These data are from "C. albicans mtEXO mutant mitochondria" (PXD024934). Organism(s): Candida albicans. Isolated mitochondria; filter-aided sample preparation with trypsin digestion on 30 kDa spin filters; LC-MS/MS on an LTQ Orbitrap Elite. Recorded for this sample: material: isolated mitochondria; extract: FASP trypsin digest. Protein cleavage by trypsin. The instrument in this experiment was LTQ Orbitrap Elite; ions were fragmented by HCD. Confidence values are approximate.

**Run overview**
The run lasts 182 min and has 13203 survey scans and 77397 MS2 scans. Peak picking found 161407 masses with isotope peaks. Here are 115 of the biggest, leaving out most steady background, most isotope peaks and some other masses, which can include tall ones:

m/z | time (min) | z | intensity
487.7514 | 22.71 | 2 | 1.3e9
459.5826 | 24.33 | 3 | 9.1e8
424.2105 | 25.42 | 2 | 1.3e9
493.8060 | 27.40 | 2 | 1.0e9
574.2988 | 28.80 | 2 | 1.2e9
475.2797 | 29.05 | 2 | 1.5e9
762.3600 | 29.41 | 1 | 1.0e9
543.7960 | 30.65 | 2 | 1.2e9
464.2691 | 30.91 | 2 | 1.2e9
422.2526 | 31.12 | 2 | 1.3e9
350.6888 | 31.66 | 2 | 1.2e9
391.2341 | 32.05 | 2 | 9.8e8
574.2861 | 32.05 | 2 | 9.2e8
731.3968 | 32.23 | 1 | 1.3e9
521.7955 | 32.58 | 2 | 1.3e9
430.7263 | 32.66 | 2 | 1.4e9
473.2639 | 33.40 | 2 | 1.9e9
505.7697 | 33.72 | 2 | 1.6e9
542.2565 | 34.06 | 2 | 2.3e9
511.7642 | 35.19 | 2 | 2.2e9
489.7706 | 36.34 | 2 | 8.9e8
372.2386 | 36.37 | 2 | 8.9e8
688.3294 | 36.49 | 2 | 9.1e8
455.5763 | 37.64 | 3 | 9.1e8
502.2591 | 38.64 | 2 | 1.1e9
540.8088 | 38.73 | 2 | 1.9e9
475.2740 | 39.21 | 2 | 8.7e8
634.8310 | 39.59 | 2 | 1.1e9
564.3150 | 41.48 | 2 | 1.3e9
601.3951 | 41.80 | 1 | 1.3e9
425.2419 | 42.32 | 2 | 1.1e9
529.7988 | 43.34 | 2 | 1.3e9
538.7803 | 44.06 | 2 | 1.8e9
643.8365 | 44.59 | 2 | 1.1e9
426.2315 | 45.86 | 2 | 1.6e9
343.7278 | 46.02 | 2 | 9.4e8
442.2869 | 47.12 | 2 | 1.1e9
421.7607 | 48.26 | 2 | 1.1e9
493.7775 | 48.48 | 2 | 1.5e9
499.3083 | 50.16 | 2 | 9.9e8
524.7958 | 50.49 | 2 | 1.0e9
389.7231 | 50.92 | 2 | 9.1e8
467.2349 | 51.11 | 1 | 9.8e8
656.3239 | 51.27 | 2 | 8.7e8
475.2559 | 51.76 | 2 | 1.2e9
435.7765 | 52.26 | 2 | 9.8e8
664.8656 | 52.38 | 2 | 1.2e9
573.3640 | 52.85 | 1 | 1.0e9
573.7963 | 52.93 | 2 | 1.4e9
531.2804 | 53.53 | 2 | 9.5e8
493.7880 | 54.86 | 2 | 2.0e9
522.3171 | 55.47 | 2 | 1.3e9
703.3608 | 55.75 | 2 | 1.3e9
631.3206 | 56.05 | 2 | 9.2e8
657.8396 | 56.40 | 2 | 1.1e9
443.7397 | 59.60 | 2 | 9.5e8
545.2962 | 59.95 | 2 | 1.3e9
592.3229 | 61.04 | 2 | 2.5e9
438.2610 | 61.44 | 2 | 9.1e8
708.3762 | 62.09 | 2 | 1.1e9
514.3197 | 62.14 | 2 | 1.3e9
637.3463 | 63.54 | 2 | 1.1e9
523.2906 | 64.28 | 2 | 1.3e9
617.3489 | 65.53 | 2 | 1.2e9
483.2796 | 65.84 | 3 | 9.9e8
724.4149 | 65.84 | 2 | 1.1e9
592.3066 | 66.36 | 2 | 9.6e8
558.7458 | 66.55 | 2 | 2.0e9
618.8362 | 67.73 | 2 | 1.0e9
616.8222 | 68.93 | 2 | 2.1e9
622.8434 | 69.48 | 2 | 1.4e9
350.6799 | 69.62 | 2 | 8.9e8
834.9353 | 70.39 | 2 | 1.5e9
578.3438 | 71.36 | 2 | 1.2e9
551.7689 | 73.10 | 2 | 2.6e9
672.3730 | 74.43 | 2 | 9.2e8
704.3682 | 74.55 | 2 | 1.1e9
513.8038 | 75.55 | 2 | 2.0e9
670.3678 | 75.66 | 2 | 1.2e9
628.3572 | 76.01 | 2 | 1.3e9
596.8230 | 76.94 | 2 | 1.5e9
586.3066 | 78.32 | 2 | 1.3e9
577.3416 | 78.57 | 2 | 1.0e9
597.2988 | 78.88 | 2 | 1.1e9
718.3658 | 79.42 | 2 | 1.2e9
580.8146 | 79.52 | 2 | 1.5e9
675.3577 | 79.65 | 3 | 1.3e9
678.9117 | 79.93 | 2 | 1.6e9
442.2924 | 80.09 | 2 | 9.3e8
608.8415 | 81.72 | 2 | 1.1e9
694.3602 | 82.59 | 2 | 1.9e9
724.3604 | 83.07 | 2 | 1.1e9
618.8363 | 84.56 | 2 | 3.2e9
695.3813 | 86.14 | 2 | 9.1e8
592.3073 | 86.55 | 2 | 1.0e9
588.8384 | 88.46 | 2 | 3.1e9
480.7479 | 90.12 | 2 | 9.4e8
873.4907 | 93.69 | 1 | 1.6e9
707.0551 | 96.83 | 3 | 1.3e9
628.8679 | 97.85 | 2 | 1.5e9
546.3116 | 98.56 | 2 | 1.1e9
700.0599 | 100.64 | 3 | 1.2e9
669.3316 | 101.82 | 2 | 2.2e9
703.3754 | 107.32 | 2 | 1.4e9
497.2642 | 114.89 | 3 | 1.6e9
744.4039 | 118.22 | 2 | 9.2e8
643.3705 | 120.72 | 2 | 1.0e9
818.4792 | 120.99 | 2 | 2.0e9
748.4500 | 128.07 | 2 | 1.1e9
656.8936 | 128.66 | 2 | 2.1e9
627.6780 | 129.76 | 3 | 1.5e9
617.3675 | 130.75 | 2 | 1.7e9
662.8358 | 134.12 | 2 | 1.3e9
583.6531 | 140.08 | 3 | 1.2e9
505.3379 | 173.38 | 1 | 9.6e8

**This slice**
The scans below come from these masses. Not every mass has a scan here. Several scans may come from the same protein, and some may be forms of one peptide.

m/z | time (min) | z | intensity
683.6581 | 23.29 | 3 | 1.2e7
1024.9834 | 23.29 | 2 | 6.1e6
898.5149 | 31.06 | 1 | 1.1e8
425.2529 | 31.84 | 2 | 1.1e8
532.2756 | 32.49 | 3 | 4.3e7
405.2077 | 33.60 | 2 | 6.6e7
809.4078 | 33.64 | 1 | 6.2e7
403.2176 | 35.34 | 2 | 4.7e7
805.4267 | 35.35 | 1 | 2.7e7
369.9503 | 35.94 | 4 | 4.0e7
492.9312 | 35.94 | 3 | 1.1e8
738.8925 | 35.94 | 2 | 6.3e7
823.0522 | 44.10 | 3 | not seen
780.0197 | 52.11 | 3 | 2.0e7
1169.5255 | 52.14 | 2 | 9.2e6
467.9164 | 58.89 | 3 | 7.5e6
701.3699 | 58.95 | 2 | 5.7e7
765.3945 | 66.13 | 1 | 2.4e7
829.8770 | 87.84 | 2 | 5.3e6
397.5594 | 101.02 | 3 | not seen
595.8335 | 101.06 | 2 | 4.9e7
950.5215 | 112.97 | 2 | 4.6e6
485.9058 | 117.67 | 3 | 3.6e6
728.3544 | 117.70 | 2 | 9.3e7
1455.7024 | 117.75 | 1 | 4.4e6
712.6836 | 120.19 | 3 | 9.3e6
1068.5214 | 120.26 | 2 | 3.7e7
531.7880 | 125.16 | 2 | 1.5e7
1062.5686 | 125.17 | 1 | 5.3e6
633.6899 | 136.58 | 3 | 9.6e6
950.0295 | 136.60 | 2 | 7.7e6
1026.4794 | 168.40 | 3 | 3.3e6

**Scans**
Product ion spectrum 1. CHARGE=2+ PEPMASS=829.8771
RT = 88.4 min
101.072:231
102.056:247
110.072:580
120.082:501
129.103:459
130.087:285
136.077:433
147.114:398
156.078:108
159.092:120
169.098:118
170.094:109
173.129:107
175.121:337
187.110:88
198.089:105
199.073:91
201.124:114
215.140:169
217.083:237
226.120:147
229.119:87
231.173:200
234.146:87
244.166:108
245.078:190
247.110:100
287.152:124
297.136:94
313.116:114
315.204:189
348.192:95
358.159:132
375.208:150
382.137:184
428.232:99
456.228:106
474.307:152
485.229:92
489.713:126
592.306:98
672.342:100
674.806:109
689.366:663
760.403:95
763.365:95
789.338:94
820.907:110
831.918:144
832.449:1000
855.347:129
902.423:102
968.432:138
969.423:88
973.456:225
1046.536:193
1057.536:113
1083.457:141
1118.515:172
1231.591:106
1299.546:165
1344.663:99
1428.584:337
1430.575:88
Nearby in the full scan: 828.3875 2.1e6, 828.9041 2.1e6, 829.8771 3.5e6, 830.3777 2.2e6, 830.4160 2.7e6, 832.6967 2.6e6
Sequences that fit: {"SDTAVHDELDTDELV": 0.65}
Ions assigned: imm H (110.072) | b13 (1428.584) | imm E (102.056) | y2 (231.173) | b12 (1299.546) | b10 (1083.457) | b9 (968.432) | b8 (855.347)

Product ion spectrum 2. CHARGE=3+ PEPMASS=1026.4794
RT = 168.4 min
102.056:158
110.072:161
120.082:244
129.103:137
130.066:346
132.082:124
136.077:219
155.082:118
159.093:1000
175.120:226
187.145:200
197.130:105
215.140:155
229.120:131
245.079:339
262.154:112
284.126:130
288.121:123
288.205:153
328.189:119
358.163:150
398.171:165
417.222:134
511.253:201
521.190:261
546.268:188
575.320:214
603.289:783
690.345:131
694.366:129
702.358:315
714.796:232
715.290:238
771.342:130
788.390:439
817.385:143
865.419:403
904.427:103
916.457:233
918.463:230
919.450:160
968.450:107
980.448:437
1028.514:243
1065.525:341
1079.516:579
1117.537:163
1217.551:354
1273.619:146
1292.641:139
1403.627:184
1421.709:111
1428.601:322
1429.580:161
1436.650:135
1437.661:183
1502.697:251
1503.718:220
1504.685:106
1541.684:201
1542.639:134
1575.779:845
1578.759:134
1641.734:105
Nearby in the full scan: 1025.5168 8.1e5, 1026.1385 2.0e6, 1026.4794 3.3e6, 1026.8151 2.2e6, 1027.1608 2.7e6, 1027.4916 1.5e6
Sequences that fit: {"SDTAVHDELDTDELVDEIVDYVGEQNR as its M+1 isotope": 0.99}
Ions assigned: y5 (603.289) | y9 (1079.516) | y8 (980.448) | y7 (865.419) | b13 (1428.601) | y6 (702.358) | b13²⁺ (714.796) | y1 (175.120) | imm Y (136.077) | b14 (1541.684) | y4 (546.268) | y25²⁺ (1437.661) | imm H (110.072) | imm E (102.056) | DEL internal (358.163) | y12 (1436.650) | y3 (417.222) | b14²⁺ (771.342) | DTA internal (288.121) | LVD internal (328.189) | b9 (968.450)

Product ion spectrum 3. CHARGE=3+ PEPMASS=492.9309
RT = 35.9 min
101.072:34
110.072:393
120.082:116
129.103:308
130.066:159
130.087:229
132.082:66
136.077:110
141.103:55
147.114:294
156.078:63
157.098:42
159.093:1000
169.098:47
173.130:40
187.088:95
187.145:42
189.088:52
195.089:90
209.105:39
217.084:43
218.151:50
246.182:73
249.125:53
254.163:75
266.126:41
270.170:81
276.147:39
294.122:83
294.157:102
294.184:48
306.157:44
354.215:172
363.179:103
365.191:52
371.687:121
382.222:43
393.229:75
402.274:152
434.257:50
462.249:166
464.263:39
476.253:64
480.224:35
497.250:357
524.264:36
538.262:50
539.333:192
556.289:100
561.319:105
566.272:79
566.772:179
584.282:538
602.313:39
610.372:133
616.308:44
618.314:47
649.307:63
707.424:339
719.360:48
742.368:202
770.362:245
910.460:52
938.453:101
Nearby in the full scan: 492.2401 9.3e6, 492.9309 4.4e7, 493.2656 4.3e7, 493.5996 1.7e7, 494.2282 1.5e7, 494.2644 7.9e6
Sequences that fit: {"RPQDSWPAHGVVK": 0.99}
Ions assigned: imm W (159.093) | b5 (584.282) | imm H (110.072) | b4 (497.250) | y7 (707.424) | y1-H2O (129.103) | y1 (147.114) | b6 (770.362) | y1-NH3 (130.087) | a6 (742.368) | y5 (539.333) | b10²⁺ (566.772) | y7²⁺ (354.215) | PAHGV internal (462.249) | y4 (402.274) | y6 (610.372) | PAHGVV internal (561.319) | PAHG internal (363.179) | HGV internal (294.157) | b8 (938.453) | a5 (556.289) | HG internal (195.089) | y5²⁺ (270.170) | b5-H2O (566.272) | b2 (254.163) | HGVV internal (393.229) | y2 (246.182) | PA-CO internal (141.103) | a8 (910.460) | b9²⁺ (538.262) | PA internal (169.098) | b11²⁺ (616.308) | PAH internal (306.157) | b3 (382.222) | GV internal (157.098) | AHG internal (266.126) | y3²⁺ (173.130) | AH internal (209.105) | b4-NH3 (480.224) | imm Q (101.072)

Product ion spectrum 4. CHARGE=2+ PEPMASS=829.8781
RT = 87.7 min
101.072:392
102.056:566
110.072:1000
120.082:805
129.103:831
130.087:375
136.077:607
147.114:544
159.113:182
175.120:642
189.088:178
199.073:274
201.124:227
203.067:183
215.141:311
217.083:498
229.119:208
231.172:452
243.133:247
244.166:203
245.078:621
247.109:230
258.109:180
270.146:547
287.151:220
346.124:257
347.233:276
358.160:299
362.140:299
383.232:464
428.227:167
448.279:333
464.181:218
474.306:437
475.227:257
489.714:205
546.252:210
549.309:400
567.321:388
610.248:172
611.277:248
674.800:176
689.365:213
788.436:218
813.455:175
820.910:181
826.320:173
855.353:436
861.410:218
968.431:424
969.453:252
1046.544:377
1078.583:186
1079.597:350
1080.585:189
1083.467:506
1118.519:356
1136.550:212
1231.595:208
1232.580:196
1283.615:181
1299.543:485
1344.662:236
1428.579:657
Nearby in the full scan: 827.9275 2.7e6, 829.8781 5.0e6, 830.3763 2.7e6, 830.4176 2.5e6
Sequences that fit: {"SDTAVHDELDTDELV": 0.99}
Ions assigned: imm H (110.072) | b13 (1428.579) | imm E (102.056) | b10 (1083.467) | b12 (1299.543) | y2 (231.172) | b8 (855.353) | b9 (968.431) | DEL internal (358.160) | TDE internal (346.124) | b6 (611.277) | b2 (203.067)

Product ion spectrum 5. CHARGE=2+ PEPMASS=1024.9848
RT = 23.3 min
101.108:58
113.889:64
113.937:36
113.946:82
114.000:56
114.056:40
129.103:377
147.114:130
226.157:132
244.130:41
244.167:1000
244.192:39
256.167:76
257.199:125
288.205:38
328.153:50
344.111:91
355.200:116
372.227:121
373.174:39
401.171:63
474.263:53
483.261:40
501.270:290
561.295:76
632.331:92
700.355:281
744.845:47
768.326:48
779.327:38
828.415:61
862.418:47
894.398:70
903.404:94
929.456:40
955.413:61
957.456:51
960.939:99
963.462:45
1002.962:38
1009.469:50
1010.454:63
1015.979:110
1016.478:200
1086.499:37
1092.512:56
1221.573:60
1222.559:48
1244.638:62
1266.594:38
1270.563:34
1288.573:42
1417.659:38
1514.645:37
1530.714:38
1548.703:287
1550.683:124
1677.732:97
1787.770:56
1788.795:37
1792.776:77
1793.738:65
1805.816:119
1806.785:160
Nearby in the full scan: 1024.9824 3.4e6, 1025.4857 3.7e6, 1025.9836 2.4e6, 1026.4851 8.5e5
Sequences that fit: {"KKDEPTEEETTEASTEPK": 0.99}
Ions assigned: y2 (244.167) | y1-H2O (129.103) | b4 (501.270) | y14 (1548.703) | parent-NH3²⁺ (1016.478) | y2-H2O (226.157) | y1 (147.114) | b2 (257.199) | b3 (372.227) | b16 (1805.816) | b3-NH3 (355.200) | parent-H2O²⁺ (1015.979) | y17²⁺ (960.939) | y15 (1677.732) | b16²⁺ (903.404) | y6 (632.331) | y16 (1792.776) | y5 (561.295) | b16-H2O²⁺ (894.398) | b7 (828.415) | y11 (1221.573) | a1 (101.108) | y10 (1092.512) | b16-H2O (1787.770) | y4 (474.263) | b8 (957.456) | EPT internal (328.153) | y8 (862.418) | b13²⁺ (744.845) | y9 (963.462) | KD internal (244.130) | b4-H2O (483.261) | KDE internal (373.174) | b12 (1417.659) | y14-H2O (1530.714) | b9 (1086.499) | b16-NH3 (1788.795)

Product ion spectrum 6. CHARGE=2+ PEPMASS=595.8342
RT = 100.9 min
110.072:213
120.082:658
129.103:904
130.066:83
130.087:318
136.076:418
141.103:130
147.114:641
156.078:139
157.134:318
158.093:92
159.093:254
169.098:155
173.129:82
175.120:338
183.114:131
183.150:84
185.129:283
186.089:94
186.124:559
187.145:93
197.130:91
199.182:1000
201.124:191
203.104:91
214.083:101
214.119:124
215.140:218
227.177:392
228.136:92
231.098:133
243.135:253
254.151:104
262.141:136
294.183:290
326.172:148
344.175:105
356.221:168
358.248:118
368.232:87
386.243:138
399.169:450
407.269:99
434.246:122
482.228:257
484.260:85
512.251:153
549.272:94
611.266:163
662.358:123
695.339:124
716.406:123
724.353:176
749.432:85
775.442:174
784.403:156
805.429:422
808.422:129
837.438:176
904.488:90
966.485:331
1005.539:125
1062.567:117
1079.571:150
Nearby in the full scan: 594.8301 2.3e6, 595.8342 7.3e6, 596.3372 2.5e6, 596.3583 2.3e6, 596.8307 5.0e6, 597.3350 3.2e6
Sequences that fit: {"KGTVPWDIFK": 0.99}
Ions assigned: y1-H2O (129.103) | imm F (120.082) | y1 (147.114) | b2 (186.124) | PWD internal (399.169) | y6 (805.429) | y1-NH3 (130.087) | y2 (294.183) | imm W (159.093) | b7 (784.403) | b2-NH3 (169.098) | PWDI internal (512.251) | b4 (386.243) | y8 (1005.539) | a4 (358.248) | y9 (1062.567) | y3 (407.269) | b4-H2O (368.232) | TVPW internal (484.260)
Probable second peptide in the scan: IIELLEGYDK, charge 2, m/z 596.83; its peaks: b2 (227.177) | y2 (262.141) | b3 (356.221) | y4 (482.228) | y5 (611.266) | y6 (724.353) | y7 (837.438) | y8 (966.485) | y9 (1079.571)

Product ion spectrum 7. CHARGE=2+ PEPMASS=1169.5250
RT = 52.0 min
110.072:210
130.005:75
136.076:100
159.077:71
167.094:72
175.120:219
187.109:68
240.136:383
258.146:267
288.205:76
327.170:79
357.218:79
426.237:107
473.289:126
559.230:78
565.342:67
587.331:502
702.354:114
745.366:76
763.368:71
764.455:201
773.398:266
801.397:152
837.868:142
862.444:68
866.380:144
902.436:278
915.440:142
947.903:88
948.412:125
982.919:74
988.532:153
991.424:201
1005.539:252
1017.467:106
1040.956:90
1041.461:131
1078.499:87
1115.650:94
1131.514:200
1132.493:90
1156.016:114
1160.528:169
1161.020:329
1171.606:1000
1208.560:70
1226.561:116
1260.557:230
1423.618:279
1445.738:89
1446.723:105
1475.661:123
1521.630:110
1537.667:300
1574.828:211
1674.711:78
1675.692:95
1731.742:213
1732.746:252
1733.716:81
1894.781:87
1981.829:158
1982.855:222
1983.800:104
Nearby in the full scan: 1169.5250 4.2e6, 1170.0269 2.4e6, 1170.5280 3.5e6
Sequences that fit: {"ASVVSYGHNYENDEADNGQIR": 0.99}
Ions assigned: y5 (587.331) | b3-H2O (240.136) | parent-NH3²⁺ (1161.020) | y13 (1537.667) | y12 (1423.618) | y8 (902.436) | b3 (258.146) | y7 (773.398) | y15 13C (1732.746) | y11 (1260.557) | y1 (175.120) | y15 (1731.742) | imm H (110.072) | y17²⁺ (991.424) | y10 (1131.514) | parent-H2O²⁺ (1160.528) | y17 (1981.829) | b8 (801.397) | y15²⁺ (866.380) | y14²⁺ (837.868) | b9 (915.440) | y18²⁺ 13C (1041.461) | y4 (473.289) | y16²⁺ 13C (948.412) | y6 (702.354) | b5-H2O (426.237) | y9 (1017.467) | imm Y (136.076) | y18²⁺ (1040.956) | y16²⁺ (947.903) | b10 (1078.499) | y16 (1894.781) | b16-H2O (1733.716) | b4 (357.218) | y14 (1674.711) | y2 (288.205) | y17-NH3²⁺ (982.919) | b2 (159.077) | SV internal (187.109)

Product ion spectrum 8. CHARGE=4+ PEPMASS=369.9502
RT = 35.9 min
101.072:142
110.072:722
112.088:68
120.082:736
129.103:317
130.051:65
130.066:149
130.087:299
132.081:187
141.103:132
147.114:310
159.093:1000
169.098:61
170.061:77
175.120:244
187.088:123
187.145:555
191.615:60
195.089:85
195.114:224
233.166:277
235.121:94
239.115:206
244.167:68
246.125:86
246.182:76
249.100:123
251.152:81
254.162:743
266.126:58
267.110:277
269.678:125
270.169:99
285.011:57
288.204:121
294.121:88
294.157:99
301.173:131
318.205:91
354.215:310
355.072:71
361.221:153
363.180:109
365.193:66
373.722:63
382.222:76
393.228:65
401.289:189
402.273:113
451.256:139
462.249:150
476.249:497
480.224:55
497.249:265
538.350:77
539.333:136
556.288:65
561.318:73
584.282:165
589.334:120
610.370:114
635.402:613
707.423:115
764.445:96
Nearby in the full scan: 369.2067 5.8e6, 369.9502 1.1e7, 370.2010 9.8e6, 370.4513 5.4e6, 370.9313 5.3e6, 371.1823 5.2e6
Same neutral mass as scan 3, in a different charge state and at about the same time. The peaks in common include scan 3's y1, y2, y4, y5, y5²⁺, y6, y7 and y7²⁺.
Sequences that fit: {"RPQDSWPAHGVVK": 0.99}
Ions assigned: imm W (159.093) | b2 (254.162) | imm H (110.072) | y1-H2O (129.103) | y7²⁺ (354.215) | y1 (147.114) | y1-NH3 (130.087) | b4 (497.249) | b5 (584.282) | PAHGV internal (462.249) | imm Q (101.072) | y5 (539.333) | y7 (707.423) | y6 (610.370) | y4 (402.273) | PAHG internal (363.180) | y5²⁺ (270.169) | HGV internal (294.157) | y2 (246.182) | b3 (382.222) | PAHGVV internal (561.318) | imm R-NH3 (112.088) | b3-NH3 (365.193) | HGVV internal (393.228) | a5 (556.288) | b3²⁺ (191.615) | AHG internal (266.126) | b4-NH3 (480.224)

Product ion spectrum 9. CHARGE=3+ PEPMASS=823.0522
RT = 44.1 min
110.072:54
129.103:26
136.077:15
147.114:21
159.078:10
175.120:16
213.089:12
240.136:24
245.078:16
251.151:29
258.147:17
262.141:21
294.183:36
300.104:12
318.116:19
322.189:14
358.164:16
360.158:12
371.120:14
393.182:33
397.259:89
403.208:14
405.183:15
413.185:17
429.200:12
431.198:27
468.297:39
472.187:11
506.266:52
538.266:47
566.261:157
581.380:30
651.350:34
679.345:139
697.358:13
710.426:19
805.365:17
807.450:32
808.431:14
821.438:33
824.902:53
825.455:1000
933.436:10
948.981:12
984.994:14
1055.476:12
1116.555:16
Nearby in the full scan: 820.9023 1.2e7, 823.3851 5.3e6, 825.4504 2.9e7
Sequences that fit: {"ASVVSYGHNYENDEADNGQIRK as its M+1 isotope": 0.45}
Ions assigned: imm H (110.072) | y1-H2O (129.103) | b3-H2O (240.136) | y1 (147.114) | b3 (258.147) | imm Y (136.077) | y18²⁺ (1055.476) | b2 (159.078)

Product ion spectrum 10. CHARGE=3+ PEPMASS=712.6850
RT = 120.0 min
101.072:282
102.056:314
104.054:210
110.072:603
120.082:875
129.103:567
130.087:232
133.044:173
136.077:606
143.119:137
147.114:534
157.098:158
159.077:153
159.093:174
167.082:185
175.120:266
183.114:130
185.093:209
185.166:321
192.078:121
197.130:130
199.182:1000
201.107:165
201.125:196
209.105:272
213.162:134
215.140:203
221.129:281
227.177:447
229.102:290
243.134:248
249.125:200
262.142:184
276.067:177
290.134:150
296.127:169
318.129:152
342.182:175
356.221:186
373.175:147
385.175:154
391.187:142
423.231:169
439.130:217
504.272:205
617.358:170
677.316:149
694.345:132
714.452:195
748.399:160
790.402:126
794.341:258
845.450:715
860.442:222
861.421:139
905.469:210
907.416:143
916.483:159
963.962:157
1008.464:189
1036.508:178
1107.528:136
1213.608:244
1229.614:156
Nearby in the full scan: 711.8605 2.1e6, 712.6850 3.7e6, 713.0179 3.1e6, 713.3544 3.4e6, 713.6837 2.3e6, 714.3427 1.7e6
Sequences that fit: {"IIEYC[Carbamidomethyl]DLPSEAPMIIEDK": 0.99}
Ions assigned: a2 (199.182) | y7 (845.450) | imm Y (136.077) | y1-H2O (129.103) | y1 (147.114) | b2 (227.177) | imm E (102.056) | b6 (794.341) | y1-NH3 (130.087) | YC[Carbamidomethyl]D internal (439.130) | imm M (104.054) | y4 (504.272) | b3 (356.221) | y2 (262.142) | imm C(cam) (133.044) | y5 (617.358) | y7²⁺ (423.231) | y6 (748.399) | y8 (916.483) | y11 (1229.614) | PSEA internal (385.175) | y3-H2O (373.175) | b7 (907.416) | y3 (391.187)

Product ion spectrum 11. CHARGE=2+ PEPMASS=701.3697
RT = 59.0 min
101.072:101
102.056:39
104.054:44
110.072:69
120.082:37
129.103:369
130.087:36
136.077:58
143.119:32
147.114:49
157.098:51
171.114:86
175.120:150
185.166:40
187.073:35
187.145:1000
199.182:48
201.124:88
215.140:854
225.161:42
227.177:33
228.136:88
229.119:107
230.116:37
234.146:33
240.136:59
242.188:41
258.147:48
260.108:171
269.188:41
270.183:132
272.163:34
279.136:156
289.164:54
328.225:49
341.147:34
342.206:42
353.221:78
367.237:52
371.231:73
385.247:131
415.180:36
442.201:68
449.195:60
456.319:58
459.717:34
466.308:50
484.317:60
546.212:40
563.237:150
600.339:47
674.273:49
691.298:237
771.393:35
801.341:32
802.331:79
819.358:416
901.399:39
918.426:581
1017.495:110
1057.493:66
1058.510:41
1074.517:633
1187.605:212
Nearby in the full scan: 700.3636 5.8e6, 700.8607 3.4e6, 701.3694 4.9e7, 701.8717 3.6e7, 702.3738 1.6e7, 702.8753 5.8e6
Sequences that fit: {"TLIGVVQQNC[Carbamidomethyl]NR": 0.99}
Ions assigned: a2 (187.145) | b2 (215.140) | y9 (1074.517) | y7 (918.426) | y6 (819.358) | GV-CO internal (129.103) | y5 (691.298) | y10 (1187.605) | y4 (563.237) | y1 (175.120) | IGV internal (270.183) | b4 (385.247) | y8 (1017.495) | imm Q (101.072) | VQ internal (228.136) | IG internal (171.114) | y6-NH3 (802.331) | y9-NH3 (1057.493) | b5 (484.317) | y3 (449.195) | a5 (456.319) | y2 (289.164) | b4-H2O (367.237) | GV internal (157.098) | b5-H2O (466.308) | y5-NH3 (674.273) | b3 (328.225) | LI-CO internal (199.182) | y4-NH3 (546.212) | y7-NH3 (901.399) | y7²⁺ (459.717) | LI internal (227.177) | IG-CO internal (143.119)

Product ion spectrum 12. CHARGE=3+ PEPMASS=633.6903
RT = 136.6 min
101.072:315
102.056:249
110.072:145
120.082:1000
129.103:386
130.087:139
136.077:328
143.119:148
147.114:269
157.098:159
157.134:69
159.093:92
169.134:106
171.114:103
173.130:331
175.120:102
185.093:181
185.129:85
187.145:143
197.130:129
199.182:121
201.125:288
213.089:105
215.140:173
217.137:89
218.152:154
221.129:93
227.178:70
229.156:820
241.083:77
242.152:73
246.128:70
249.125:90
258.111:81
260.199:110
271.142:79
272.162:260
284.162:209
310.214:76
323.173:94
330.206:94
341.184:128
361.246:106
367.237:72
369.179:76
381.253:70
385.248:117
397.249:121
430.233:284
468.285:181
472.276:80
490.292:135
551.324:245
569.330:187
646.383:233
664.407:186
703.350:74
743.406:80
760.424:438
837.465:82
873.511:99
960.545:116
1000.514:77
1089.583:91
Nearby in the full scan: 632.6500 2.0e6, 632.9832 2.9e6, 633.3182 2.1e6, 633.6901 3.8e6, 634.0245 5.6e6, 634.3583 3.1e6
Sequences that fit: {"SPVLATIQESINGVETIK": 0.99}
Ions assigned: y7 (760.424) | y1-H2O (129.103) | imm Q (101.072) | y1 (147.114) | imm E (102.056) | b6-H2O (551.324) | y6 (646.383) | b3 (284.162) | b6 (569.330) | b7-H2O (664.407) | b2 (185.093) | b5 (468.285) | a2 (157.098) | y1-NH3 (130.087) | y4 (490.292) | b4 (397.249) | VLAT internal (385.248) | y9 (960.545) | y2 (260.199) | y3 (361.246) | y8 (873.511) | y10 (1089.583) | y7-NH3 (743.406) | y4-H2O (472.276) | NGV internal (271.142) | PVL internal (310.214) | PVLA internal (381.253)

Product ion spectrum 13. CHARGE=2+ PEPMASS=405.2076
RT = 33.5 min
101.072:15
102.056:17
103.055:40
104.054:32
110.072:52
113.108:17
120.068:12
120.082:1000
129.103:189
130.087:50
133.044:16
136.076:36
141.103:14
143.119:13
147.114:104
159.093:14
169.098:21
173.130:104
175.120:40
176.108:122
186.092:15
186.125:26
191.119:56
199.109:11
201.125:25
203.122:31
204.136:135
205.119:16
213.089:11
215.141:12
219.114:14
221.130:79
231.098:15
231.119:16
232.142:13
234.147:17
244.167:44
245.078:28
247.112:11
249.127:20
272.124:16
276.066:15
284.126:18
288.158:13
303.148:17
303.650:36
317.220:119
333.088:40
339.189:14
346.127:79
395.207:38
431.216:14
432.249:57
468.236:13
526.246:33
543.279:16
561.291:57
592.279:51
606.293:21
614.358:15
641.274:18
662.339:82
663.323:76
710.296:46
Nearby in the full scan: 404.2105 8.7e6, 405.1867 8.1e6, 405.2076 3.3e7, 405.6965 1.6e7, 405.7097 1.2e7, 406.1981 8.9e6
Sequences that fit: {"FTEDIGK": 0.99}
Ions assigned: imm F (120.082) | y1-H2O (129.103) | y2 (204.136) | y3 (317.220) | y1 (147.114) | y6 (662.339) | TED internal (346.127) | a2 (221.130) | y5 (561.291) | y4 (432.249) | y1-NH3 (130.087) | ED internal (245.078) | y2-H2O (186.125) | b2 (249.127) | imm E (102.056) | y5-H2O (543.279) | TE internal (231.098) | TE-H2O internal (213.089)

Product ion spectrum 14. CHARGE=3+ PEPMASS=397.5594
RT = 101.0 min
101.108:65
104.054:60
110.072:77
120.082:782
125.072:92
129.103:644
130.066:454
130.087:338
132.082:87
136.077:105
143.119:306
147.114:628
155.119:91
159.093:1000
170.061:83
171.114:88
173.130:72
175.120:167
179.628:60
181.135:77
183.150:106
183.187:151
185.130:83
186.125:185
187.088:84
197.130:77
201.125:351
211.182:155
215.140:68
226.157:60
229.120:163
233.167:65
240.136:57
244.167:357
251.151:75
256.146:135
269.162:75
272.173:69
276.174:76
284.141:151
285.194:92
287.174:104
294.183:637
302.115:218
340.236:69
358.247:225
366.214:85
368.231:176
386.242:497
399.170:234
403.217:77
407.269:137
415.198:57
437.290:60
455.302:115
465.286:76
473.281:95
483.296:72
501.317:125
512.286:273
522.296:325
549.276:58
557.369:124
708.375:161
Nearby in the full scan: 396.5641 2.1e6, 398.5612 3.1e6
Same neutral mass as scan 6, in a different charge state and at about the same time. Recurring here: that scan's b2, b4, y1, y2 and y3.
Sequences that fit: {"KGTVPWDIFK": 0.99}
Ions assigned: imm W (159.093) | imm F (120.082) | y1-H2O (129.103) | y2 (294.183) | y1 (147.114) | b4 (386.242) | TV internal (201.125) | y1-NH3 (130.087) | y4 (522.296) | PWD internal (399.170) | a4 (358.247) | WD internal (302.115) | b2 (186.125) | b4-H2O (368.231) | DI internal (229.120) | y5 (708.375) | PW internal (284.141) | y3 (407.269) | PW-CO internal (256.146) | a5 (455.302) | b3 (287.174) | y6²⁺ (403.217) | VP internal (197.130) | b5-H2O (465.286) | y2-H2O (276.174) | b3-H2O (269.162) | b5 (483.296) | TV-CO internal (173.130) | a1 (101.108) | WDI internal (415.198)

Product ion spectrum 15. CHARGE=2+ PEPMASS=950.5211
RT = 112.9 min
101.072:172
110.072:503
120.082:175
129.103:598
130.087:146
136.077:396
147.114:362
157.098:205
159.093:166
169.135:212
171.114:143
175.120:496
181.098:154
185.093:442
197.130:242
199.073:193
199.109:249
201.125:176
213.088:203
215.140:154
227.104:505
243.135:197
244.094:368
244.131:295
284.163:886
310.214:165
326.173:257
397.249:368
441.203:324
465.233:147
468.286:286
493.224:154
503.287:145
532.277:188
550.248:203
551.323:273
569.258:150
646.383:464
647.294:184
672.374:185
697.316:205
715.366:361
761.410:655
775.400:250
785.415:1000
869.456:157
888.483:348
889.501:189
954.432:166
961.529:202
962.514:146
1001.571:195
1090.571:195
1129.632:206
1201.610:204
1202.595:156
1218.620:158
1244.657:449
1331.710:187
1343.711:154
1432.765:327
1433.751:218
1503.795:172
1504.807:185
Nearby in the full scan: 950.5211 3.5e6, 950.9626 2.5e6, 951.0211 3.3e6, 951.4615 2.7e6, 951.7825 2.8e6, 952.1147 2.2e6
Relative to scan 12, the neutral mass is about 0.98 Da heavier. Recurring here: scan 12's b2, b3, b4, b5, y1 and y6. Shifted by that mass: that scan's y7 to 761.410, y9 to 961.529, y10 to 1090.571.
Sequences that fit: {"SPVLATIQESIN[Deamidated]GVETIK": 0.99}
Ions assigned: b3 (284.163) | y7 (761.410) | y1-H2O (129.103) | y6 (646.383) | b2 (185.093) | b4 (397.249) | y1 (147.114) | y13 (1432.765) | b5 (468.286) | b6-H2O (551.323) | a2 (157.098) | y11-NH3 (1201.610) | y9 (961.529) | y10 (1090.571) | y12 (1331.710) | y14 13C (1504.807) | imm Q (101.072) | y14 (1503.795) | PVL internal (310.214) | y11 (1218.620) | y1-NH3 (130.087)

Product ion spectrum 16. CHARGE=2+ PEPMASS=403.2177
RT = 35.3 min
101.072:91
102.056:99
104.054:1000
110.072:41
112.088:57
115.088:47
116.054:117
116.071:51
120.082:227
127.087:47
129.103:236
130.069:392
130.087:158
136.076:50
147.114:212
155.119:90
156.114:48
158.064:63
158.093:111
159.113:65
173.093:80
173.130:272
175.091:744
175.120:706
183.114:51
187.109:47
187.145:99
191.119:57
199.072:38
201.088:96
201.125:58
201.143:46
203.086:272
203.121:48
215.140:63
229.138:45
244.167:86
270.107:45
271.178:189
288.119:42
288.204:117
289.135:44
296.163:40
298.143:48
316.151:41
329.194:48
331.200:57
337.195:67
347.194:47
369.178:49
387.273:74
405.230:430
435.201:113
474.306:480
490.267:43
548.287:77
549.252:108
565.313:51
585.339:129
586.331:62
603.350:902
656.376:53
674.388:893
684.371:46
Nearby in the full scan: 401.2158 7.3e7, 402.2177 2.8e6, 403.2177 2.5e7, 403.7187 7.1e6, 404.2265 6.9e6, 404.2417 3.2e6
Sequences that fit: {"MAESVLR": 0.99}
Ions assigned: imm M (104.054) | y5 (603.350) | y6 (674.388) | a2 (175.091) | y1 (175.120) | y4 (474.306) | b2 (203.086) | y2-NH3 (271.178) | y5-H2O (585.339) | y2 (288.204) | y1-NH3 (158.093) | imm E (102.056) | AE internal (201.088) | AE-CO internal (173.093) | y3 (387.273) | SV-CO internal (159.113) | imm R-NH3 (112.088) | y6-H2O (656.376) | ESV-H2O internal (298.143) | SV internal (187.109) | AES internal (288.119) | ESV internal (316.151)

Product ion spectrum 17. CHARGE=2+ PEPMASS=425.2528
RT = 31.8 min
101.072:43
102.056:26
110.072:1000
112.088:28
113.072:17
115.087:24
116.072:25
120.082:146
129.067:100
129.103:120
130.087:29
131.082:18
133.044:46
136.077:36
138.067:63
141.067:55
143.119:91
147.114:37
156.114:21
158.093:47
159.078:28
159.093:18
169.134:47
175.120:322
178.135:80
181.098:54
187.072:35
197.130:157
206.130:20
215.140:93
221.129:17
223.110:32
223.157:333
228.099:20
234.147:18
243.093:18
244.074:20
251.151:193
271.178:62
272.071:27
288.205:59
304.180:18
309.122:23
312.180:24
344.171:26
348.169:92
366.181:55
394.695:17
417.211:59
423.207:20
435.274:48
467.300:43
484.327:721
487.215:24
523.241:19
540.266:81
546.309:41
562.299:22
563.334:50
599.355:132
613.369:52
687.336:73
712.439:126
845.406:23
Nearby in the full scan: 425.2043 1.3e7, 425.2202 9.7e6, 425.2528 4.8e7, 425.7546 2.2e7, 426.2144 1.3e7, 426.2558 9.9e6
Sequences that fit: {"HLDPVLR": 0.99}
Ions assigned: imm H (110.072) | y4 (484.327) | a2 (223.157) | y1 (175.120) | b2 (251.151) | PV internal (197.130) | y5 (599.355) | y6 (712.439) | b3-H2O (348.169) | y2-NH3 (271.178) | y2 (288.205) | b3 (366.181) | y1-NH3 (158.093) | PV-CO internal (169.134) | y4-NH3 (467.300) | imm R-NH3 (112.088) | b5 (562.299)

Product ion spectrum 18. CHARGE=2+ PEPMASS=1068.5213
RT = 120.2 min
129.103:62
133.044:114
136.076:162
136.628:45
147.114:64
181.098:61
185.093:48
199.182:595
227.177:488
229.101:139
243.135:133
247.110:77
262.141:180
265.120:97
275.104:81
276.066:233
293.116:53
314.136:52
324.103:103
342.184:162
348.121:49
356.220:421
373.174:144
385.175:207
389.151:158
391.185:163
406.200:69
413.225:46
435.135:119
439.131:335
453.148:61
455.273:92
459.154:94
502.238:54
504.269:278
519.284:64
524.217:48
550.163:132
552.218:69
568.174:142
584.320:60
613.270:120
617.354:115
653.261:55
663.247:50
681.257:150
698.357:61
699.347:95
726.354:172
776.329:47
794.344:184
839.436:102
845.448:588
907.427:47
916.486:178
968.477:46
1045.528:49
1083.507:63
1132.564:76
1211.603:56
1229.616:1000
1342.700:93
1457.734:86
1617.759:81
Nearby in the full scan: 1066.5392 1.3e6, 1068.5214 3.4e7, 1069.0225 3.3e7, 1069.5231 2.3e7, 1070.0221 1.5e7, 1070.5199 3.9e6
The same neutral mass as scan 10, at another charge and at about the same time. The peaks in common include that scan's y1, y2, y3, y4, y5, y7, y8 and y11.
Sequences that fit: {"IIEYC[Carbamidomethyl]DLPSEAPMIIEDK": 0.99}
Ions assigned: y11 (1229.616) | a2 (199.182) | y7 (845.448) | b2 (227.177) | b3 (356.220) | YC[Carbamidomethyl]D internal (439.131) | y4 (504.269) | C[Carbamidomethyl]D internal (276.066) | PSEA internal (385.175) | b6 (794.344) | y2 (262.141) | y8 (916.486) | y3 (391.185) | PMI internal (342.184) | imm Y (136.076) | C[Carbamidomethyl]DL internal (389.151) | y3-H2O (373.174) | EYC[Carbamidomethyl]D internal (568.174) | PM internal (229.101) | IE internal (243.135) | PSEAPM internal (613.270) | EYC[Carbamidomethyl]-H2O internal (435.135) | y5 (617.354) | imm C(cam) (133.044) | YC[Carbamidomethyl] internal (324.103) | EY-CO internal (265.120) | PMIIED internal (699.347) | y12 (1342.700) | PMII internal (455.273) | y13 (1457.734) | EY-H2O internal (275.104) | y14 (1617.759) | y10 (1132.564) | YC[Carbamidomethyl]DL internal (552.218) | IEY internal (406.200) | y1 (147.114) | b4 (519.284) | y1-H2O (129.103) | EYC[Carbamidomethyl] internal (453.148) | y11-H2O (1211.603) | EY internal (293.116) | PSE internal (314.136) | y9 (1045.528) | PS internal (185.093) | b7 (907.427) | b6-H2O (776.329) | APMI internal (413.225)

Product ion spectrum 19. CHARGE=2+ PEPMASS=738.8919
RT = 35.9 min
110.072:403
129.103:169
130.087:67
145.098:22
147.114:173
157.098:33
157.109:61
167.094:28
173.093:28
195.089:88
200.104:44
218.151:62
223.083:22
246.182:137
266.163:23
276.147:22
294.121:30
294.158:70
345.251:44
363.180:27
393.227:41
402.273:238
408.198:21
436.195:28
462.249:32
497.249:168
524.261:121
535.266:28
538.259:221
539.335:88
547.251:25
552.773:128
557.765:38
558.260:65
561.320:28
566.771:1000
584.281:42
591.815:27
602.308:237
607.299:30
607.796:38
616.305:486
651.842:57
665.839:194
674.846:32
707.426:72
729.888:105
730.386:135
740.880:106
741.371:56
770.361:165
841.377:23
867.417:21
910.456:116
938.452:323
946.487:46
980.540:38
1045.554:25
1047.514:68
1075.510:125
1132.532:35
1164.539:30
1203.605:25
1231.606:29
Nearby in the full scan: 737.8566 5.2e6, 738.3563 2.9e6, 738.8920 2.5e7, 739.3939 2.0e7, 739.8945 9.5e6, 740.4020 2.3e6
The same neutral mass as scan 3, in a different charge state and at about the same time. Recurring here: scan 3's b9²⁺, b10²⁺, b11²⁺, y1, y2, y4, y5 and y7.
Sequences that fit: {"RPQDSWPAHGVVK": 0.99}
Ions assigned: b10²⁺ (566.771) | b11²⁺ (616.305) | imm H (110.072) | b8 (938.452) | y4 (402.273) | b9²⁺ (538.259) | b12²⁺ (665.839) | y1 (147.114) | y1-H2O (129.103) | b4 (497.249) | b6 (770.361) | y2 (246.182) | parent-NH3²⁺ (730.386) | b9 (1075.510) | a8 (910.456) | parent-H2O²⁺ (729.888) | y5 (539.335) | HG internal (195.089) | y7 (707.426) | HGV internal (294.158) | a9 (1047.514) | y1-NH3 (130.087) | b10-NH3²⁺ (558.260) | y12-H2O²⁺ (651.842) | y3 (345.251) | b5 (584.281) | HGVV internal (393.227) | b10-H2O²⁺ (557.765) | b11-NH3²⁺ (607.796) | y9 (980.540) | b10 (1132.532) | GV internal (157.098) | PAHGV internal (462.249) | b11-H2O²⁺ (607.299) | b11 (1231.606) | HG-CO internal (167.094) | PAHGVV internal (561.320) | PAHG internal (363.180) | a11 (1203.605) | b7 (867.417)

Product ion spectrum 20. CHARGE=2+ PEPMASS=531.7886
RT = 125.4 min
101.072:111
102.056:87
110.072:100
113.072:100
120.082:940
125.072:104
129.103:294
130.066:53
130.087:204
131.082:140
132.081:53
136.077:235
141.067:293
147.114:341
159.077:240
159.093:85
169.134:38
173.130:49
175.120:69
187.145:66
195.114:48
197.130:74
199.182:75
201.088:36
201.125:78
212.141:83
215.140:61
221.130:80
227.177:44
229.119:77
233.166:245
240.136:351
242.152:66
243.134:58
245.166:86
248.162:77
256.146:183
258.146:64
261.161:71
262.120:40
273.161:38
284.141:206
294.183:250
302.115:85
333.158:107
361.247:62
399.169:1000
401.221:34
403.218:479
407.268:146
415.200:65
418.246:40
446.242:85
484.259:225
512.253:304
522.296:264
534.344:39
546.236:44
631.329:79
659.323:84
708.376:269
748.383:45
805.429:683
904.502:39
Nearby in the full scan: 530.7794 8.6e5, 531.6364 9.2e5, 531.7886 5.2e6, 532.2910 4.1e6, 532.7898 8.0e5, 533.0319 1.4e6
Relative to scan 6, the neutral mass is about 128.09 Da lighter. The peaks in common include that scan's y1, y2, y3 and y6. Shifted by that mass: that scan's b4 to 258.146 (b3 here).
Sequences that fit: {"GTVPWDIFK": 0.99}
Ions assigned: PWD internal (399.169) | imm F (120.082) | y6 (805.429) | y6²⁺ (403.218) | b3-H2O (240.136) | y1 (147.114) | PWDI internal (512.253) | y1-H2O (129.103) | b2-H2O (141.067) | y5 (708.376) | y4 (522.296) | y2 (294.183) | IF-CO internal (233.166) | b2 (159.077) | TVPW internal (484.259) | PW internal (284.141) | y1-NH3 (130.087) | PW-CO internal (256.146) | y3 (407.268) | a2 (131.082) | imm W (159.093) | WD internal (302.115) | PWDIF internal (659.323) | TV internal (201.125) | DI internal (229.119) | VP internal (197.130) | IF internal (261.161) | WDI internal (415.200) | b3 (258.146) | TV-CO internal (173.130) | y7 (904.502) | VP-CO internal (169.134)

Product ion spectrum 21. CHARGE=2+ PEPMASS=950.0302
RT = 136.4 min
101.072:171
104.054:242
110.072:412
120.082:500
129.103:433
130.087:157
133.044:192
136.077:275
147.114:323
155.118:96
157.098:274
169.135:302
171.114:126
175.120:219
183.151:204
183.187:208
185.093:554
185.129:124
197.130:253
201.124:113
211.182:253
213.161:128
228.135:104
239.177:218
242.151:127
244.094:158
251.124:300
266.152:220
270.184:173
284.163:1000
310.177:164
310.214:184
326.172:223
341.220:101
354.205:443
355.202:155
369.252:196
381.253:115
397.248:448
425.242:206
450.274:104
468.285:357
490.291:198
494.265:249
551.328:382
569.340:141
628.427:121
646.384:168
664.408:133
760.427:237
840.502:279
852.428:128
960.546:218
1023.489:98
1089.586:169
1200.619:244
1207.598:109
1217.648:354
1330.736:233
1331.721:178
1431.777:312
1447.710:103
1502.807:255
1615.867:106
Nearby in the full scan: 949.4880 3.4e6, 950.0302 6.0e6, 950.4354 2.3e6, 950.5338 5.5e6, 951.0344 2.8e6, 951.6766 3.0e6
Same neutral mass as scan 12, at another charge and at about the same time. Shared peaks include that scan's b5, b6, y1, y4, y6, y7, y9 and y10.
Sequences that fit: {"SPVLATIQESINGVETIK": 0.99}
Ions assigned: b3 (284.163) | b2 (185.093) | b4 (397.248) | y1-H2O (129.103) | b6-H2O (551.328) | b5 (468.285) | y11 (1217.648) | y1 (147.114) | y13 (1431.777) | PV-CO internal (169.135) | a2 (157.098) | y14 (1502.807) | PV internal (197.130) | y11-NH3 (1200.619) | y7 (760.427) | y12 (1330.736) | b3-H2O (266.152) | y9 (960.546) | y4 (490.291) | a4 (369.252) | PVL internal (310.214) | imm Q (101.072) | y10 (1089.586) | y6 (646.384) | y1-NH3 (130.087) | b6 (569.340) | b7-H2O (664.408) | VL internal (213.161) | IQ internal (242.151) | LA internal (185.129) | PVLA internal (381.253) | SI internal (201.124) | IN internal (228.135) | b5-H2O (450.274)

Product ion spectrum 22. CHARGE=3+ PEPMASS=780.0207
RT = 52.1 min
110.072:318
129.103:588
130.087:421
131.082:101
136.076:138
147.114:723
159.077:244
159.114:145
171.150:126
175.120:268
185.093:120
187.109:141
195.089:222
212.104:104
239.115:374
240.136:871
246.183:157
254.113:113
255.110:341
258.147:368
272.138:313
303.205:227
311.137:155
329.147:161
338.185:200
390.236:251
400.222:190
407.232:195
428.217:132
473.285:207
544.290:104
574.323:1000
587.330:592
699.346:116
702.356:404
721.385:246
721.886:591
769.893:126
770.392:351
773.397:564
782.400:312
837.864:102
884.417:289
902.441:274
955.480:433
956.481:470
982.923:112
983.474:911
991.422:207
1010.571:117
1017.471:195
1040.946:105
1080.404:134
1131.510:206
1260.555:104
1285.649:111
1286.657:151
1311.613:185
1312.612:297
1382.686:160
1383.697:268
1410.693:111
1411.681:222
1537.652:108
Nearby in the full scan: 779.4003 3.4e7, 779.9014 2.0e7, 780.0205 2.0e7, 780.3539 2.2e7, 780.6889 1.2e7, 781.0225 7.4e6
Same neutral mass as scan 7, at another charge and at about the same time. Shared peaks include that scan's y7, y8, y9, y10, y11, y13, y14²⁺ and y17²⁺.
Sequences that fit: {"ASVVSYGHNYENDEADNGQIR": 0.99}
Ions assigned: b3-H2O (240.136) | y5 (587.330) | y7 (773.397) | y6 (702.356) | b3 (258.147) | imm H (110.072) | y8 (902.441) | y1 (175.120) | b2 (159.077) | y4 (473.285) | y17²⁺ (991.422) | y10 (1131.510) | y9 (1017.471) | imm Y (136.076) | y13 (1537.652) | y11 (1260.555) | y14²⁺ (837.864) | a2 (131.082)
Probable second peptide in the scan: DRPNWGTGVPSSGVK, charge 2, m/z 778.90; its peaks: y1 (147.114) | y2 (246.183) | b2 (272.138) | y3 (303.205) | y4 (390.236) | y6 (574.323) | b9 (983.474) | b13 (1311.613) | b14 (1410.693)

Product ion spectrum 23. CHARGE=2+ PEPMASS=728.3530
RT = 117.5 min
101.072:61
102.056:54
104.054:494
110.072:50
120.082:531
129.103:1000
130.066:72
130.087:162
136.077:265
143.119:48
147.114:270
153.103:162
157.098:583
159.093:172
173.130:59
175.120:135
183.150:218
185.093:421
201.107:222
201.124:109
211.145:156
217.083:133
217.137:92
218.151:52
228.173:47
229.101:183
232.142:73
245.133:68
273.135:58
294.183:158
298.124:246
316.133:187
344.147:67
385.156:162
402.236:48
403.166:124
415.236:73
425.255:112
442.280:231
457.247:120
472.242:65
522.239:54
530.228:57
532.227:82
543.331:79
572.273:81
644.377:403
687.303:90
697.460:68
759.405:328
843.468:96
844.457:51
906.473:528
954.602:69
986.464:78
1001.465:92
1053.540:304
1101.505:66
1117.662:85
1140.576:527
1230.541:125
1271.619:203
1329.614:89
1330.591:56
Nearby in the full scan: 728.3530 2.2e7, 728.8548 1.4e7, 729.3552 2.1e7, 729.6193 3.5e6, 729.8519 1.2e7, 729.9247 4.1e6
Sequences that fit: {"SPMSFFDTTPIGR": 0.99}
Ions assigned: a2 (157.098) | imm F (120.082) | y8 (906.473) | y10 (1140.576) | imm M (104.054) | b2 (185.093) | y6 (644.377) | y7 (759.405) | y9 (1053.540) | b3-H2O (298.124) | y4 (442.280) | PM-CO internal (201.107) | PI-CO internal (183.150) | y11 (1271.619) | b3 (316.133) | PM internal (229.101) | b4-H2O (385.156) | PI internal (211.145) | y1 (175.120) | DT internal (217.083) | b4 (403.166) | y4-NH3 (425.255) | b5-H2O (532.227) | y5 (543.331) | y2 (232.142)

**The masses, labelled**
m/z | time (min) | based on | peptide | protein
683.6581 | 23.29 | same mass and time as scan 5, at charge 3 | KKDEPTEEETTEASTEPK | MLT1
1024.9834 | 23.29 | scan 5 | KKDEPTEEETTEASTEPK | MLT1
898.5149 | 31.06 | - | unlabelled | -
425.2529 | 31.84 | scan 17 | HLDPVLR | MLT1
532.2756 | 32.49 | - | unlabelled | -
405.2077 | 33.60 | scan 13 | FTEDIGK | MLT1
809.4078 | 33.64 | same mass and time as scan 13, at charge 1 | FTEDIGK | MLT1
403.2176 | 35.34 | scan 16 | MAESVLR | MLT1
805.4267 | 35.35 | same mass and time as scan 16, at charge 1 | MAESVLR | MLT1
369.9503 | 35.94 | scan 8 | RPQDSWPAHGVVK | MLT1
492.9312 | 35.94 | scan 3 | RPQDSWPAHGVVK | MLT1
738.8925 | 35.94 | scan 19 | RPQDSWPAHGVVK | MLT1
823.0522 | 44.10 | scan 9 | ASVVSYGHNYENDEADNGQIRK as its M+1 isotope (only a guess) | MLT1, if the peptide is right
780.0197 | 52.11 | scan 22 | ASVVSYGHNYENDEADNGQIR | MLT1
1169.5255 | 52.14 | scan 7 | ASVVSYGHNYENDEADNGQIR | MLT1
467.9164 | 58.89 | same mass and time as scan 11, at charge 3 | TLIGVVQQNC[Carbamidomethyl]NR | MLT1
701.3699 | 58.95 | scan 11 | TLIGVVQQNC[Carbamidomethyl]NR | MLT1
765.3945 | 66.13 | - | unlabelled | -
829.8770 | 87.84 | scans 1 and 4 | SDTAVHDELDTDELV | MLT1
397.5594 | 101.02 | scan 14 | KGTVPWDIFK | MLT1
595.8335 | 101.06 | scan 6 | KGTVPWDIFK | MLT1
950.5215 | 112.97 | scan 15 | SPVLATIQESIN[Deamidated]GVETIK | MLT1
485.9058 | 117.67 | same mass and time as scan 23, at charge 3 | SPMSFFDTTPIGR | MLT1
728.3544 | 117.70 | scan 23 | SPMSFFDTTPIGR | MLT1
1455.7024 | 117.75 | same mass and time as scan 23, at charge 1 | SPMSFFDTTPIGR | MLT1
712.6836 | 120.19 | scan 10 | IIEYC[Carbamidomethyl]DLPSEAPMIIEDK | MLT1
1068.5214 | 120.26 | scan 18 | IIEYC[Carbamidomethyl]DLPSEAPMIIEDK | MLT1
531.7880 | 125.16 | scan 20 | GTVPWDIFK | MLT1
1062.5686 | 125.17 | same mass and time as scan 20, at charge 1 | GTVPWDIFK | MLT1
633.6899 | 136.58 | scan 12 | SPVLATIQESINGVETIK | MLT1
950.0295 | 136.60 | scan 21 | SPVLATIQESINGVETIK | MLT1
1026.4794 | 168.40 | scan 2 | SDTAVHDELDTDELVDEIVDYVGEQNR as its M+1 isotope | MLT1

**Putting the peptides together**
- Scans 2, 3, 4, 5, 6, 7, 8, 10, 11, 12, 13, 14, 15, 16, 17, 18, 19, 20, 21, 22 and 23: 14 peptides of Multiple drug resistance-associated protein-like transporter 1 (MLT1, Q5A762). These scans cover residues 909-926, 935-961, 972-992, 1003-1012, 1101-1120, 1125-1131, 1198-1215, 1235-1246, 1316-1346 and 1357-1363 of its 1606 residues. Scans 1 and 9 may belong here too.